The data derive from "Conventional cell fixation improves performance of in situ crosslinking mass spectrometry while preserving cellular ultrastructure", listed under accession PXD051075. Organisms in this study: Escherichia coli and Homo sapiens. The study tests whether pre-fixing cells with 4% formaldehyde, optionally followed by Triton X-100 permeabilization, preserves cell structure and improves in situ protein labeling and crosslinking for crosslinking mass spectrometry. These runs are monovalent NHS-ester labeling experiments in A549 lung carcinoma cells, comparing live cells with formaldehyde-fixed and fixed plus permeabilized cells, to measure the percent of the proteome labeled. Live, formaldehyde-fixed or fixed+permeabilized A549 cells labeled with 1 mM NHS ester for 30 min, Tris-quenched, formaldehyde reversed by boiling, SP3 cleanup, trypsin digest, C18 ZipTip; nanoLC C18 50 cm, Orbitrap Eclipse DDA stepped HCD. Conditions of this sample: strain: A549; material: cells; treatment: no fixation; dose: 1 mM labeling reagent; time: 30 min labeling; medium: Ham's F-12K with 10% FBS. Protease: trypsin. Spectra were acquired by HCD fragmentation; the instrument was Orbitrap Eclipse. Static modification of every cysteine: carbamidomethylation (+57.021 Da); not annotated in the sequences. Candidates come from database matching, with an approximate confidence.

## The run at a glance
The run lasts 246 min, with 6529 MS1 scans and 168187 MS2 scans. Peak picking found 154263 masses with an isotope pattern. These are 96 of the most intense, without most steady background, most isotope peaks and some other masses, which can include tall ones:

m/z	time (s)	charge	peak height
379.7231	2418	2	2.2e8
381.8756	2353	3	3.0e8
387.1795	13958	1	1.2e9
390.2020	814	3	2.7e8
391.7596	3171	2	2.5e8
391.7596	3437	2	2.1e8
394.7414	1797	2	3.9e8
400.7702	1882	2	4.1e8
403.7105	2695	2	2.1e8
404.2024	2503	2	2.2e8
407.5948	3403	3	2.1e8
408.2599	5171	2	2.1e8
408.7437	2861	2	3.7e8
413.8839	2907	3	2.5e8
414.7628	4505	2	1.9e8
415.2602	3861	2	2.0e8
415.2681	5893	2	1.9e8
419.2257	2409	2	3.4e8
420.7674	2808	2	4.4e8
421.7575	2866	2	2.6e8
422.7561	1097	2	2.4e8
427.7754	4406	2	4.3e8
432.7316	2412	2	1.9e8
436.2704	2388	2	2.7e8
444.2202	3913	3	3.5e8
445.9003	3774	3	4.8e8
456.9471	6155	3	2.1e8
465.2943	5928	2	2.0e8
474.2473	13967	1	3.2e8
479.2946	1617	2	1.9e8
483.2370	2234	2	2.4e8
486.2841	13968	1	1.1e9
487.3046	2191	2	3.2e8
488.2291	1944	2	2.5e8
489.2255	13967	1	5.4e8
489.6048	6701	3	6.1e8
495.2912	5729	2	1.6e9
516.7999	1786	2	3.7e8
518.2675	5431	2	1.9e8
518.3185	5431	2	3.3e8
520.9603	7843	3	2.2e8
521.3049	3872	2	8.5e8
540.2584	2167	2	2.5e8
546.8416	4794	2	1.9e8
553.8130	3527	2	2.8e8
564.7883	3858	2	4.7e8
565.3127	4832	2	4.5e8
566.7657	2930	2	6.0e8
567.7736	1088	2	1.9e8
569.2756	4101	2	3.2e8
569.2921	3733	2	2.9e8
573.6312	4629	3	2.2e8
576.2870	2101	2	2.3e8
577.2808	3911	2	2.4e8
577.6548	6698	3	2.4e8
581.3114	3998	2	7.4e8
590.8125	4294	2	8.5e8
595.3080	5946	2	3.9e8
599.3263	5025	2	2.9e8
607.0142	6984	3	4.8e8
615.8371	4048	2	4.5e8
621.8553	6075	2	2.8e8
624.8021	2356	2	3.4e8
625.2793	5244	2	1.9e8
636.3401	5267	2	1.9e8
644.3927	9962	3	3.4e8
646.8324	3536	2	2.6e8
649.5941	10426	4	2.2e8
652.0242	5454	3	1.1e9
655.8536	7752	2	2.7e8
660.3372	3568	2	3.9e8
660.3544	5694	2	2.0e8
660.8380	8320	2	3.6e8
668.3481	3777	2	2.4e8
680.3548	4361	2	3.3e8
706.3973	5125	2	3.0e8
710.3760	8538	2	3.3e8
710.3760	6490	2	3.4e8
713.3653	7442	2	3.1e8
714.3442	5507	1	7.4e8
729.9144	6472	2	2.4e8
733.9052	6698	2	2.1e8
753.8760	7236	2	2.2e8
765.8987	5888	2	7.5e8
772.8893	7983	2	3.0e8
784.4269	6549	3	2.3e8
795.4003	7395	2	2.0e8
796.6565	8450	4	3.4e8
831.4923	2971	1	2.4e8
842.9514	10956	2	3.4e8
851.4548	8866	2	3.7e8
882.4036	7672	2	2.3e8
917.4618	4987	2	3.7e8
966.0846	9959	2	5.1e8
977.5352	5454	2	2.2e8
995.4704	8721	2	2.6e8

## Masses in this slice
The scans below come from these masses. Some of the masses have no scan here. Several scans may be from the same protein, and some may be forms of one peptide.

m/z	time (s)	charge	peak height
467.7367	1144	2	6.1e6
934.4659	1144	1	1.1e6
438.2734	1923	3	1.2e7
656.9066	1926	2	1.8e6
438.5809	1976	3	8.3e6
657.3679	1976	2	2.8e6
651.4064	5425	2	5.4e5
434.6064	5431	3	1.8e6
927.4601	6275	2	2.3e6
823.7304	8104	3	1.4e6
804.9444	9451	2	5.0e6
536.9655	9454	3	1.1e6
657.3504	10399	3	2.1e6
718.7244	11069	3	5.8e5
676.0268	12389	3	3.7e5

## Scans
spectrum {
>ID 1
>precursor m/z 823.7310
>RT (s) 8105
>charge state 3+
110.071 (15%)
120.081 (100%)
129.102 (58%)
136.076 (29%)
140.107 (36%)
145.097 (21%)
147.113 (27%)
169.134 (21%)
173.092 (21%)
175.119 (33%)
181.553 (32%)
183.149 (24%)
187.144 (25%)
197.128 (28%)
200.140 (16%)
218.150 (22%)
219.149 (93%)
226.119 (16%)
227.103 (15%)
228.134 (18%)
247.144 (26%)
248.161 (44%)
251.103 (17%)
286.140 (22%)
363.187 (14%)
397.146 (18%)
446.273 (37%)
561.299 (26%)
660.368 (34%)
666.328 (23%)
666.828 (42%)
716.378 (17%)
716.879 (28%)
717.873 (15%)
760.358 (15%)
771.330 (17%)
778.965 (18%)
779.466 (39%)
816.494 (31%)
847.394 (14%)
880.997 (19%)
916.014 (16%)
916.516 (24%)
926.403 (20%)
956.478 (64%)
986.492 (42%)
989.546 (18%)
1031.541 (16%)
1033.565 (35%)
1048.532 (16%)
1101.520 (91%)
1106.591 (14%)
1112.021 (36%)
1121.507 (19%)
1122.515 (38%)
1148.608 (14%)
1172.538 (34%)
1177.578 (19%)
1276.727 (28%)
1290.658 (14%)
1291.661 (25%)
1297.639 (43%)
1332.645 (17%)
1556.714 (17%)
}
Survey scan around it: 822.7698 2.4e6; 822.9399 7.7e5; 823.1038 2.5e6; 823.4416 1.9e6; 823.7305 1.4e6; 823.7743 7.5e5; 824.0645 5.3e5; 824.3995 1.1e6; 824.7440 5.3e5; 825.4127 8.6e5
Leading candidate: FVDGLMIHSGDPVN[Deamidated]YYVDTAVR
Confidence in the match: fairly high
Marked peaks: 175.119 (y1); 446.273 (y4); 561.299 (y5); 660.368 (y6); 986.492 (y8); 1101.520 (y9); 1297.639 (y11); 1556.714 (y14); 847.394 (y15^2); 1112.021 (y20^2); 247.144 (b2); 1172.538 (b11); 219.149 (a2); 286.140 (internal DGL); 397.146 (internal HSGD); 110.071 (Imm-H); 120.081 (Imm-F); 136.076 (Imm-Y)

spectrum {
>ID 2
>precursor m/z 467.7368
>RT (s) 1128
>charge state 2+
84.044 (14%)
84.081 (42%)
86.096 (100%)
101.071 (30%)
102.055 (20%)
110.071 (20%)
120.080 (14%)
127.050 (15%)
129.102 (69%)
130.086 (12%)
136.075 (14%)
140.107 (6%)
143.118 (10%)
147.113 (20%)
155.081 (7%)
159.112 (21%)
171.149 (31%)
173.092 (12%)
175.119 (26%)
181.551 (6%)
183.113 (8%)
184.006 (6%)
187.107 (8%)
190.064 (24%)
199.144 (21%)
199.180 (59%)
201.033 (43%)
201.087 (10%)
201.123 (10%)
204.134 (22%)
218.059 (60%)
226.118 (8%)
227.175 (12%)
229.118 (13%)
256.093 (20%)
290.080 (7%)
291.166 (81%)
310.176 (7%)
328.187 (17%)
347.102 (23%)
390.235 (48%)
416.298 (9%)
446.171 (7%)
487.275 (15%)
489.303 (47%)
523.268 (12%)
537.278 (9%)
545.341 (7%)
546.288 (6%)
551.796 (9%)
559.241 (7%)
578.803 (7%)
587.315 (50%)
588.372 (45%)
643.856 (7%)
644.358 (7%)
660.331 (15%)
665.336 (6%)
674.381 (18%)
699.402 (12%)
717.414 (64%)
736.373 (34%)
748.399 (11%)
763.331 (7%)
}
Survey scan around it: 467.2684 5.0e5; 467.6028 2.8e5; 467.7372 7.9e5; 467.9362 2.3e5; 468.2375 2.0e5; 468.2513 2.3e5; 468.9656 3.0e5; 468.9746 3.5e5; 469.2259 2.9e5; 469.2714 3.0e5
Leading candidate: GCEVVVSGK
Confidence in the match: high
Marked peaks: 147.113 (y1); 204.134 (y2); 291.166 (y3); 390.235 (y4); 489.303 (y5); 588.372 (y6); 717.414 (y7); 218.059 (b2); 347.102 (b3); 446.171 (b4); 129.102 (y1-18); 130.086 (y1-17); 187.107 (y2-17); 699.402 (y7-18); 190.064 (a2); 310.176 (internal EVV-18); 328.187 (internal EVV); 84.044 (Imm-E-18); 84.081 (Imm-K-17); 102.055 (Imm-E)

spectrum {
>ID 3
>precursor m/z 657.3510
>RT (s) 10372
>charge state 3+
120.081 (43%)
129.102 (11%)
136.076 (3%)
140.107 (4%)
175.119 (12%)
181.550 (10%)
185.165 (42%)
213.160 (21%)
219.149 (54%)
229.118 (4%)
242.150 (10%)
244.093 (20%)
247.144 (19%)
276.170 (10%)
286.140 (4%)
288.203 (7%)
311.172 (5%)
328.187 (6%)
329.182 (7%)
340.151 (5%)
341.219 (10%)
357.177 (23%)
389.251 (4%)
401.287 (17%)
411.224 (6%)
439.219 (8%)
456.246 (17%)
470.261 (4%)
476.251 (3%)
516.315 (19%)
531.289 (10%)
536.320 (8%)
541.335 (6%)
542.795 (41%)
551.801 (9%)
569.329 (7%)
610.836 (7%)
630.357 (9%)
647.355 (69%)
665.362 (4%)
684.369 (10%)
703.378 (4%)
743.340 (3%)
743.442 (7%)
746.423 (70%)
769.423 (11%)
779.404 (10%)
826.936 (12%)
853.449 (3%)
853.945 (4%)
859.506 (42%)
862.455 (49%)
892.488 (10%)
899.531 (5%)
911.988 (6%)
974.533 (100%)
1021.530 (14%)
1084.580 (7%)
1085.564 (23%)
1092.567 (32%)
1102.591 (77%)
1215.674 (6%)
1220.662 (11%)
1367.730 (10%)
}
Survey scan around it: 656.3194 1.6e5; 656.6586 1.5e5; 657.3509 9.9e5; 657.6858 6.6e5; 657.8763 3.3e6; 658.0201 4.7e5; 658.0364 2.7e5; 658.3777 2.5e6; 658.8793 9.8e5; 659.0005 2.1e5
Leading candidate: FVADGIFKAELNEFLTR
Confidence in the match: high
Marked peaks: 175.119 (y1); 389.251 (y3); 536.320 (y4); 665.362 (y5); 779.404 (y6); 892.488 (y7); 1021.530 (y8); 1092.567 (y9); 1220.662 (y10); 610.836 (y10^2); 1367.730 (y11); 684.369 (y11^2); 769.423 (y13^2); 826.936 (y14^2); 862.455 (y15^2); 911.988 (y16^2); 247.144 (b2); 647.355 (y5-18); 853.449 (y15-18^2); 853.945 (y15-17^2); 219.149 (a2); 244.093 (internal ADG); 286.140 (internal VAD); 311.172 (internal KAE-18); 329.182 (internal KAE); 357.177 (internal ELN); 476.251 (internal FKAE); 120.081 (Imm-F)

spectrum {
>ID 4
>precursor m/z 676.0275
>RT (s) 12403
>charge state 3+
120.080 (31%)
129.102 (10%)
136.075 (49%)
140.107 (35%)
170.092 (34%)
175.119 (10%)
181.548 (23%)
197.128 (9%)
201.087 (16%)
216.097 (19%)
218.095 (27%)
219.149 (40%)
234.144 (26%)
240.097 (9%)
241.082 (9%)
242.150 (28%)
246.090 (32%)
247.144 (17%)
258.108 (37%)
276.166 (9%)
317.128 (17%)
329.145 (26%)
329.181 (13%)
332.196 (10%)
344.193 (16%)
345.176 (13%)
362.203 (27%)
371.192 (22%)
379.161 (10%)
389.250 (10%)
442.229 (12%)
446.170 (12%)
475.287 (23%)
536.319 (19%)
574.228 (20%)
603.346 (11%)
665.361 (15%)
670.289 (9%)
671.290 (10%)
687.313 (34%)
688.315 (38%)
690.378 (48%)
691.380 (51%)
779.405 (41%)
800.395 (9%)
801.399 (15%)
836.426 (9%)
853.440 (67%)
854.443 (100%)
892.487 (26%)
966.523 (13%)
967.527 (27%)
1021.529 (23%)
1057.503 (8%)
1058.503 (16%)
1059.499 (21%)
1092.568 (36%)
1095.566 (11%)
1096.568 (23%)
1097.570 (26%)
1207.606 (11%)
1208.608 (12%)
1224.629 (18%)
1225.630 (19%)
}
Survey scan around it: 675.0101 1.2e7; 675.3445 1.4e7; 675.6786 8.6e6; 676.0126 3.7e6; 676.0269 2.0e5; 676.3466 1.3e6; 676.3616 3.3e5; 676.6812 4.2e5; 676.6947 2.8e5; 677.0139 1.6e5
Relative to scan 3, this peptide measures about 56.03 Da heavier. Recurring here: that scan's y1, y3, y4, y5, y6, y7, y8 and y9.
Leading candidate: FVADGIFK[Propionyl]AELNEFLTR
Confidence in the match: fairly high
Marked peaks: 175.119 (y1); 276.166 (y2); 389.250 (y3); 536.319 (y4); 665.361 (y5); 779.405 (y6); 892.487 (y7); 1021.529 (y8); 1092.568 (y9); 247.144 (b2); 219.149 (a2); 120.080 (Imm-F)

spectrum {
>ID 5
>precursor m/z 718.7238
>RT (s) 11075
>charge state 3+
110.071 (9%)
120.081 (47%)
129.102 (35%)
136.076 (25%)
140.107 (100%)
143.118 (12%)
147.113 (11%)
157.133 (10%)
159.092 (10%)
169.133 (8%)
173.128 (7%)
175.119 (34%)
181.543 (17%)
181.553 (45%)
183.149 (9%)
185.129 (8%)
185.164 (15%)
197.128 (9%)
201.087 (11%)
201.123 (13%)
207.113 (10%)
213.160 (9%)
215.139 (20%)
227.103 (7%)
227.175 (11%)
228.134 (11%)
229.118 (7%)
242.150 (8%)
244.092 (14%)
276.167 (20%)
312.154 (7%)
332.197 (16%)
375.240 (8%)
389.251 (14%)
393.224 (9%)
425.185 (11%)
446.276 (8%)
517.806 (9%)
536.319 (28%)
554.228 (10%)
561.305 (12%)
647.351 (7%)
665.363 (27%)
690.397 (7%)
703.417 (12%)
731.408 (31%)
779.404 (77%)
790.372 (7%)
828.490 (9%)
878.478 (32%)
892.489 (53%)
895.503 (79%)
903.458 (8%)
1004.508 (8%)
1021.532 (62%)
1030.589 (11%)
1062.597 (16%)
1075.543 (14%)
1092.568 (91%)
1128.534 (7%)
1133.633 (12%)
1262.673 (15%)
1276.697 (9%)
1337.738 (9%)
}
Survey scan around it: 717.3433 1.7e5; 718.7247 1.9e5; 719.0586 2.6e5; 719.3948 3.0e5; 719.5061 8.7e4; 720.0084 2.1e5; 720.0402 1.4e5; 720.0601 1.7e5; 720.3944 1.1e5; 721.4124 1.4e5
Compared with scan 4, this peptide measures about 128.09 Da heavier. The peaks in common include scan 4's y1, y3, y4, y5, y6, y7, y8 and y9. Shifted by that mass: scan 4's b2 to 375.240 (b3 here).
Leading candidate: KFVADGIFK[Propionyl]AELNEFLTR
Confidence in the match: fairly high
Marked peaks: 175.119 (y1); 389.251 (y3); 536.319 (y4); 665.363 (y5); 779.404 (y6); 892.489 (y7); 1021.532 (y8); 1092.568 (y9); 1276.697 (y10); 375.240 (b3); 446.276 (b4); 561.305 (b5); 731.408 (b7); 878.478 (b8); 1062.597 (b9); 1133.633 (b10); 1262.673 (b11); 647.351 (y5-18); 1004.508 (y8-17); 1075.543 (y9-17); 703.417 (a7); 197.128 (internal LT-18); 201.087 (internal AE); 215.139 (internal LT); 228.134 (internal LN); 244.092 (internal NE); 332.197 (internal FK[Propionyl]); 120.081 (Imm-F)

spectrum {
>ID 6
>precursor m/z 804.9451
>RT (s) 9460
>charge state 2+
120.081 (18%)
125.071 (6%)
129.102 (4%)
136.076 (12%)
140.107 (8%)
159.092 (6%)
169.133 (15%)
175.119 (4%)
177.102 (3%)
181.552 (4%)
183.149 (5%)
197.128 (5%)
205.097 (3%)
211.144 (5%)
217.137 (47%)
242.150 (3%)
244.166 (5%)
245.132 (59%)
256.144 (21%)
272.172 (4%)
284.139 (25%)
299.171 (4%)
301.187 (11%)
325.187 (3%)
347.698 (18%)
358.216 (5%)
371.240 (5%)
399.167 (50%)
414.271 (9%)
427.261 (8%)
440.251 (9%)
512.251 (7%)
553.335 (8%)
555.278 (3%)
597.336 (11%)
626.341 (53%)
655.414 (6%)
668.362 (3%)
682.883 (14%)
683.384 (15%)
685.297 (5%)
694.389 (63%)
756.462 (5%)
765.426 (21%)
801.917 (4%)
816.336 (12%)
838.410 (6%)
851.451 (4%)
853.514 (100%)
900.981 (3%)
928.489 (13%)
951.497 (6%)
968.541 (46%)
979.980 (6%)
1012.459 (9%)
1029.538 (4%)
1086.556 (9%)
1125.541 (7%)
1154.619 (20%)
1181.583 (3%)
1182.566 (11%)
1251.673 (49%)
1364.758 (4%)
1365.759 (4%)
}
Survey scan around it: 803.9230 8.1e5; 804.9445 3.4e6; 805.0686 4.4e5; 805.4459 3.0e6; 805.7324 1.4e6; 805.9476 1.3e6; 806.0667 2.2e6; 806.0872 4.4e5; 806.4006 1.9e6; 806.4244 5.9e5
Leading candidate: IMLPWDPTGK[Propionyl]IGPK
Confidence in the match: fairly high
Marked peaks: 244.166 (y2); 301.187 (y3); 414.271 (y4); 655.414 (y6); 756.462 (y7); 853.514 (y8); 427.261 (y8^2); 968.541 (y9); 1154.619 (y10); 1251.673 (y11); 626.341 (y11^2); 1364.758 (y12); 682.883 (y12^2); 245.132 (b2); 358.216 (b3); 129.102 (y1-18); 217.137 (a2); 183.149 (internal LP-28); 211.144 (internal LP); 242.150 (internal GK[Propionyl]); 256.144 (internal PW-28); 284.139 (internal PW); 399.167 (internal PWD); 440.251 (internal PTGK[Propionyl]); 512.251 (internal LPWD); 553.335 (internal PTGK[Propionyl]I); 159.092 (Imm-W); 683.384 (y12^2 13C); 1365.759 (y12 13C)

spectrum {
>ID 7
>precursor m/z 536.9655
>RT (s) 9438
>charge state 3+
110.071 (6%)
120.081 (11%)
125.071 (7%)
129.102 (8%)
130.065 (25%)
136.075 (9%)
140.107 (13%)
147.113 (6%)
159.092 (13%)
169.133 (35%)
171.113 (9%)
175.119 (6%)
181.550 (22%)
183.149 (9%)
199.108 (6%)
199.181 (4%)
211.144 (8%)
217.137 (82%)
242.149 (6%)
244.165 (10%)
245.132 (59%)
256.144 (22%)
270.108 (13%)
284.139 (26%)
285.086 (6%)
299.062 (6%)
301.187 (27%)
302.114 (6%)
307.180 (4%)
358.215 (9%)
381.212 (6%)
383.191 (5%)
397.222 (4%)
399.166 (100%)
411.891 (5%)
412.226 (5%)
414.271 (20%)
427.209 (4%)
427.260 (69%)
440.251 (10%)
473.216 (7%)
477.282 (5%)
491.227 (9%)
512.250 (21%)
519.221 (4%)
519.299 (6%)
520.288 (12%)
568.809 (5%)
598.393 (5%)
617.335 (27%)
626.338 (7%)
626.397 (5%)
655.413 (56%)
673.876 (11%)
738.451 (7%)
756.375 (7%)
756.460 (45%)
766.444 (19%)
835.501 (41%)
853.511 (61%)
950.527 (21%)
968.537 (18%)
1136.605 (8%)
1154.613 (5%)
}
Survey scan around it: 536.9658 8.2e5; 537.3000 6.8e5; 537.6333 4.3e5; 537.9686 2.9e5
Same neutral mass as scan 6, in a different charge state and at about the same time. The peaks in common include that scan's y4, y6, y7, y8, y8^2, y9, y10 and y11^2.
Leading candidate: IMLPWDPTGK[Propionyl]IGPK
Confidence in the match: fairly high
Marked peaks: 147.113 (y1); 244.165 (y2); 301.187 (y3); 414.271 (y4); 598.393 (y5); 655.413 (y6); 756.460 (y7); 853.511 (y8); 427.260 (y8^2); 968.537 (y9); 1154.613 (y10); 626.338 (y11^2); 245.132 (b2); 358.215 (b3); 756.375 (b6); 129.102 (y1-18); 738.451 (y7-18); 835.501 (y8-18); 950.527 (y9-18); 1136.605 (y10-18); 568.809 (y10-18^2); 617.335 (y11-18^2); 673.876 (y12-18^2); 217.137 (a2); 171.113 (internal IG); 183.149 (internal LP-28); 199.108 (internal PT); 211.144 (internal LP); 242.149 (internal GK[Propionyl]); 256.144 (internal PW-28); 284.139 (internal PW); 302.114 (internal WD); 397.222 (internal LPW); 399.166 (internal PWD); 440.251 (internal PTGK[Propionyl]); 512.250 (internal LPWD); 159.092 (Imm-W)

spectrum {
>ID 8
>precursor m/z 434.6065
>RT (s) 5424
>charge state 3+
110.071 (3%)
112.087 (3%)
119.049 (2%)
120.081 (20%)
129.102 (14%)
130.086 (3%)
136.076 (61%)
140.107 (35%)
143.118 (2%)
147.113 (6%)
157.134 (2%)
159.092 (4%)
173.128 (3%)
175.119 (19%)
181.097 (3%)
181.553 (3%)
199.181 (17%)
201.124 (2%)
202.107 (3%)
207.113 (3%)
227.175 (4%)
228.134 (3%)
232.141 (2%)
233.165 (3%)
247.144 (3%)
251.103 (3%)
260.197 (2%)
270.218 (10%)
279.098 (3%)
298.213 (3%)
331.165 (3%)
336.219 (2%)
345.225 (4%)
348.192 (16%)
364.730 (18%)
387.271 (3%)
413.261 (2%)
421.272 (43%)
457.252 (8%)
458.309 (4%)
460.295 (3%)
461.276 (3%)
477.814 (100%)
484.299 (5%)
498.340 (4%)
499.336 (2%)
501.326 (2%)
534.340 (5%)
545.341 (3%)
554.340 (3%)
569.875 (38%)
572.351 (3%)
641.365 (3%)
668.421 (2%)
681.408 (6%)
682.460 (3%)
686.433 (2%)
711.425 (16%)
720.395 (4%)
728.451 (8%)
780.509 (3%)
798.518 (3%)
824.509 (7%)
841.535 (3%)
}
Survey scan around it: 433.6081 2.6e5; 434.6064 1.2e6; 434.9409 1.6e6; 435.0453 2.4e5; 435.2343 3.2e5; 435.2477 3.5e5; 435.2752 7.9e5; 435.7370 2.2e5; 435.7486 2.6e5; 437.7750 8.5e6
Leading candidate: YK[Propionyl]LLGGLAVRR
Confidence in the match: fairly high
Marked peaks: 175.119 (y1); 501.326 (y4); 336.219 (y6^2); 728.451 (y7); 364.730 (y7^2); 841.535 (y8); 421.272 (y8^2); 477.814 (y9^2); 569.875 (y10^2); 348.192 (b2); 461.276 (b3); 413.261 (y3-17); 484.299 (y4-17); 711.425 (y7-17); 824.509 (y8-17); 331.165 (b2-17); 199.181 (internal LL-28); 227.175 (internal LL); 228.134 (internal LGG); 270.218 (internal K[Propionyl]L-28); 298.213 (internal K[Propionyl]L); 112.087 (Imm-R-17); 136.076 (Imm-Y)

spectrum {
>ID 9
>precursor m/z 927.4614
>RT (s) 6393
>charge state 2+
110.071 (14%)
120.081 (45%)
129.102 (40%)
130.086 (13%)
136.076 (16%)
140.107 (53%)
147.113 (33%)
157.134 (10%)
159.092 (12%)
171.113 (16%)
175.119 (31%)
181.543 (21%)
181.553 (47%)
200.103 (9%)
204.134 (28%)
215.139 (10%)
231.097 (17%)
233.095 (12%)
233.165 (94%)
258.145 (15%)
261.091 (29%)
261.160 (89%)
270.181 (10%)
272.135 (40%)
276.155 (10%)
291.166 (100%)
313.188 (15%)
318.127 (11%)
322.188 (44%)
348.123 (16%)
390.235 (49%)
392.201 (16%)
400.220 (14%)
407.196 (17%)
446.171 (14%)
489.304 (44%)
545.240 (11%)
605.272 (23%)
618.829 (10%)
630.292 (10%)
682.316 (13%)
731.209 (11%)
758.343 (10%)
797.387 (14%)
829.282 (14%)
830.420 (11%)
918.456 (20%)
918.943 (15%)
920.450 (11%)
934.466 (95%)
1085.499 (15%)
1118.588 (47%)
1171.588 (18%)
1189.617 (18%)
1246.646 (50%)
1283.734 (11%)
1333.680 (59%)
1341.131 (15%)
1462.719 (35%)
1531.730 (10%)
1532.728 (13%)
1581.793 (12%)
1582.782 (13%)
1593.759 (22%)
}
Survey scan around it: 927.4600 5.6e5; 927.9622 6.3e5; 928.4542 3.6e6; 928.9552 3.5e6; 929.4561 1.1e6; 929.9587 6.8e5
Compared with scan 2, this peptide measures about 919.45 Da heavier. Shared peaks include scan 2's y1, y2, y3, y4 and y5.
Leading candidate: FIMESGAK[Propionyl]GCEVVVSGK
Confidence in the match: fairly high
Marked peaks: 147.113 (y1); 204.134 (y2); 291.166 (y3); 390.235 (y4); 489.304 (y5); 934.466 (y9); 1118.588 (y10); 1189.617 (y11); 1246.646 (y12); 1333.680 (y13); 1462.719 (y14); 1593.759 (y15); 797.387 (y15^2); 261.160 (b2); 392.201 (b3); 920.450 (b8); 129.102 (y1-18); 130.086 (y1-17); 233.165 (a2); 918.456 (precursor-18^2); 918.943 (precursor-17^2); 233.095 (internal ME-28); 261.091 (internal ME); 313.188 (internal GAK[Propionyl]); 348.123 (internal MES); 400.220 (internal SGAK[Propionyl]); 446.171 (internal GCEV); 120.081 (Imm-F)

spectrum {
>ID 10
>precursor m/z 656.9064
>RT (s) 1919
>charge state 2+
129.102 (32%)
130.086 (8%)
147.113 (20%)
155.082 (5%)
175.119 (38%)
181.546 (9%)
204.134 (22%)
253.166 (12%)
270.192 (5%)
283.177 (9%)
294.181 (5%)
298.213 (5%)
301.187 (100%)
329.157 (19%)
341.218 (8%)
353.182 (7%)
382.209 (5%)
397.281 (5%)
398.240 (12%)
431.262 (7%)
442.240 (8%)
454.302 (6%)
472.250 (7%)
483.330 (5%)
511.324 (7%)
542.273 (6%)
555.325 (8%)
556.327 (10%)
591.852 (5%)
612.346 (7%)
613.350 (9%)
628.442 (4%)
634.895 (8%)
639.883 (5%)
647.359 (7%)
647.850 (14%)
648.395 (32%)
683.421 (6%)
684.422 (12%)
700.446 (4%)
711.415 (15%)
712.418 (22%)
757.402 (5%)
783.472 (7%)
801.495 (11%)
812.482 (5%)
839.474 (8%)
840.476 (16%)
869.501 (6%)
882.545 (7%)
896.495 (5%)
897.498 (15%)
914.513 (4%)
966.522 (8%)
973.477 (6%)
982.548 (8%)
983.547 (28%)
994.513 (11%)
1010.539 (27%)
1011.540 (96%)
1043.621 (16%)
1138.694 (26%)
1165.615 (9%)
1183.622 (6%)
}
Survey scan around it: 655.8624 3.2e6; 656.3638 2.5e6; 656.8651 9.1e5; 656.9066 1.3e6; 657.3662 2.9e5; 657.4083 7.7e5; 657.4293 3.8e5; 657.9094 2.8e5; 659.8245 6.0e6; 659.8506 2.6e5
Leading candidate: IRELTAVVQKR
Confidence in the match: high
Marked peaks: 175.119 (y1); 700.446 (y6); 801.495 (y7); 1043.621 (y9); 270.192 (b2); 783.472 (b7); 882.545 (b8); 1138.694 (b10); 683.421 (y6-17); 591.852 (y10-17^2); 253.166 (b2-17); 382.209 (b3-17); 648.395 (precursor-17^2); 398.240 (internal AVVQ)
Another precursor seems to contribute: RGDIIGVQGNPGK (2+), giving 147.113 (y1); 204.134 (y2); 301.187 (y3); 329.157 (b3); 442.240 (b4); 472.250 (y5); 555.325 (b5); 612.346 (b6); 711.415 (b7); 839.474 (b8); 896.495 (b9); 1010.539 (b10)

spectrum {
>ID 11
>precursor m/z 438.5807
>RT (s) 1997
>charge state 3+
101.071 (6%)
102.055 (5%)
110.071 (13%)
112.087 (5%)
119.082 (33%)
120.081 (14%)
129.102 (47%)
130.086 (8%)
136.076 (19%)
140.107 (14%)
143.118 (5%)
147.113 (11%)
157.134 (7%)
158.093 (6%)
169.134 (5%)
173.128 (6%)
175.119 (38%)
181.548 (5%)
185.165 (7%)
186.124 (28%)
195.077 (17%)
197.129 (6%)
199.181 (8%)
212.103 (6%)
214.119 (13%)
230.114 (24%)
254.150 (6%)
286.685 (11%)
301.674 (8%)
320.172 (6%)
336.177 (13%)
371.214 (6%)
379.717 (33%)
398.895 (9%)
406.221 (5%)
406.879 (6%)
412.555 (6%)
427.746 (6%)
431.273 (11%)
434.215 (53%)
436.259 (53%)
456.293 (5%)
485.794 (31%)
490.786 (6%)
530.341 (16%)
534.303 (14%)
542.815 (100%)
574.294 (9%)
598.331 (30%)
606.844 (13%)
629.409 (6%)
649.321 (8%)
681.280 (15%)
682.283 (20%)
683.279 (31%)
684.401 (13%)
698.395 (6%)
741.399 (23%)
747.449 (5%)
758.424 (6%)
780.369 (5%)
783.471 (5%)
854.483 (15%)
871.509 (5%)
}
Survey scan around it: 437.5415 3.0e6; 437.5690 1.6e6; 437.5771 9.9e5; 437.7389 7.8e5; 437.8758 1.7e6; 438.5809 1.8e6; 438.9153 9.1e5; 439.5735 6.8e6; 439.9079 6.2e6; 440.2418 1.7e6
Leading candidate: TQNVLGEK[Propionyl]GRR
Confidence in the match: fairly high
Marked peaks: 175.119 (y1); 286.685 (y4^2); 758.424 (y6); 379.717 (y6^2); 871.509 (y7); 436.259 (y7^2); 485.794 (y8^2); 542.815 (y9^2); 606.844 (y10^2); 230.114 (b2); 158.093 (y1-17); 371.214 (y3-17); 741.399 (y6-17); 854.483 (y7-17); 427.746 (y7-17^2); 534.303 (y9-17^2); 598.331 (y10-17^2); 212.103 (b2-18); 186.124 (internal NV-28); 214.119 (internal NV); 101.071 (Imm-Q); 102.055 (Imm-E); 112.087 (Imm-R-17)

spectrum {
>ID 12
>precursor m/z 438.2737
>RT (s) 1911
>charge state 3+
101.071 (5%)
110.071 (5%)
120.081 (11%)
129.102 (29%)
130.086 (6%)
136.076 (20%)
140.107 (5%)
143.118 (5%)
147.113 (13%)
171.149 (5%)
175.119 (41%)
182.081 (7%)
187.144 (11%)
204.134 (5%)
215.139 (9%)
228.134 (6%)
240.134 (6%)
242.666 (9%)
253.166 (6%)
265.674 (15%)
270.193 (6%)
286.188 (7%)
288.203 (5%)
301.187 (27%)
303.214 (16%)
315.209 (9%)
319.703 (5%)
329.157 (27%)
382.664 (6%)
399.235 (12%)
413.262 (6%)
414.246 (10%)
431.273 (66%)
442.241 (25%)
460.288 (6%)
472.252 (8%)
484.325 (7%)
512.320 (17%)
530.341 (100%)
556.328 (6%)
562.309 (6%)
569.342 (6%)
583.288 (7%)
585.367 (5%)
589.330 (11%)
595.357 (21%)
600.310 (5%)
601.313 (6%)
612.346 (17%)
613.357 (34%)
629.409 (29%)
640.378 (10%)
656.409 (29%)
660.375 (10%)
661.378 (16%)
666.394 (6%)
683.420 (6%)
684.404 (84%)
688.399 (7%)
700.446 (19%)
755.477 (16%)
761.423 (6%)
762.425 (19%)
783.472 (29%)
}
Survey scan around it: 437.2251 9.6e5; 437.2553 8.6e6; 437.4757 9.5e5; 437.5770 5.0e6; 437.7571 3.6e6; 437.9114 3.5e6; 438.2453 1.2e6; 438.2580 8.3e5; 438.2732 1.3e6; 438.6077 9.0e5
Same neutral mass as scan 10, in a different charge state and at about the same time. Shared peaks include scan 10's b2, b7, y1 and y6.
Leading candidate: IRELTAVVQKR
Confidence in the match: high
Marked peaks: 175.119 (y1); 303.214 (y2); 431.273 (y3); 530.341 (y4); 265.674 (y4^2); 629.409 (y5); 315.209 (y5^2); 700.446 (y6); 270.193 (b2); 399.235 (b3); 512.320 (b4); 684.404 (b6); 783.472 (b7); 286.188 (y2-17); 413.262 (y3-18); 414.246 (y3-17); 683.420 (y6-17); 253.166 (b2-17); 595.357 (b5-18); 666.394 (b6-18); 484.325 (a4); 656.409 (a6); 755.477 (a7); 187.144 (internal LT-28); 215.139 (internal LT); 228.134 (internal VQ); 101.071 (Imm-Q)
Another precursor seems to contribute: RGDIIGVQGNPGK (3+), giving 147.113 (y1); 204.134 (y2); 301.187 (y3); 329.157 (b3); 442.241 (b4); 472.252 (y5); 600.310 (y6); 612.346 (b6)

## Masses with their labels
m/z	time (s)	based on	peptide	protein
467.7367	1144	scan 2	GCEVVVSGK	RPS3
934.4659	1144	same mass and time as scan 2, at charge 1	GCEVVVSGK	RPS3
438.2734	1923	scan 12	IRELTAVVQKR	RPS3
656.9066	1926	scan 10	IRELTAVVQKR	RPS3
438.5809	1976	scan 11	TQNVLGEK[Propionyl]GRR	RPS3
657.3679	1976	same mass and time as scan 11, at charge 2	TQNVLGEK[Propionyl]GRR	RPS3
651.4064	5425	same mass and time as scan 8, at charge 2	YK[Propionyl]LLGGLAVRR	RPS3
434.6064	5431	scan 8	YK[Propionyl]LLGGLAVRR	RPS3
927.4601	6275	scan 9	FIMESGAK[Propionyl]GCEVVVSGK	RPS3
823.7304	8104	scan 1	FVDGLMIHSGDPVN[Deamidated]YYVDTAVR	RPS3
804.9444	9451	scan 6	IMLPWDPTGK[Propionyl]IGPK	RPS3
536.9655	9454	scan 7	IMLPWDPTGK[Propionyl]IGPK	RPS3
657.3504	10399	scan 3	FVADGIFKAELNEFLTR	RPS3
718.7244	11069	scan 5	KFVADGIFK[Propionyl]AELNEFLTR	RPS3
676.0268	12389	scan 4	FVADGIFK[Propionyl]AELNEFLTR	RPS3

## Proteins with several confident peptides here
- Scans 1, 2, 3, 4, 5, 6, 7, 8, 9, 10, 11 and 12: 9 peptides of Small ribosomal subunit protein uS3 (RPS3, P23396). These scans cover residues 10-27, 55-76, 107-117, 125-141, 152-173 and 188-201 of its 243 residues.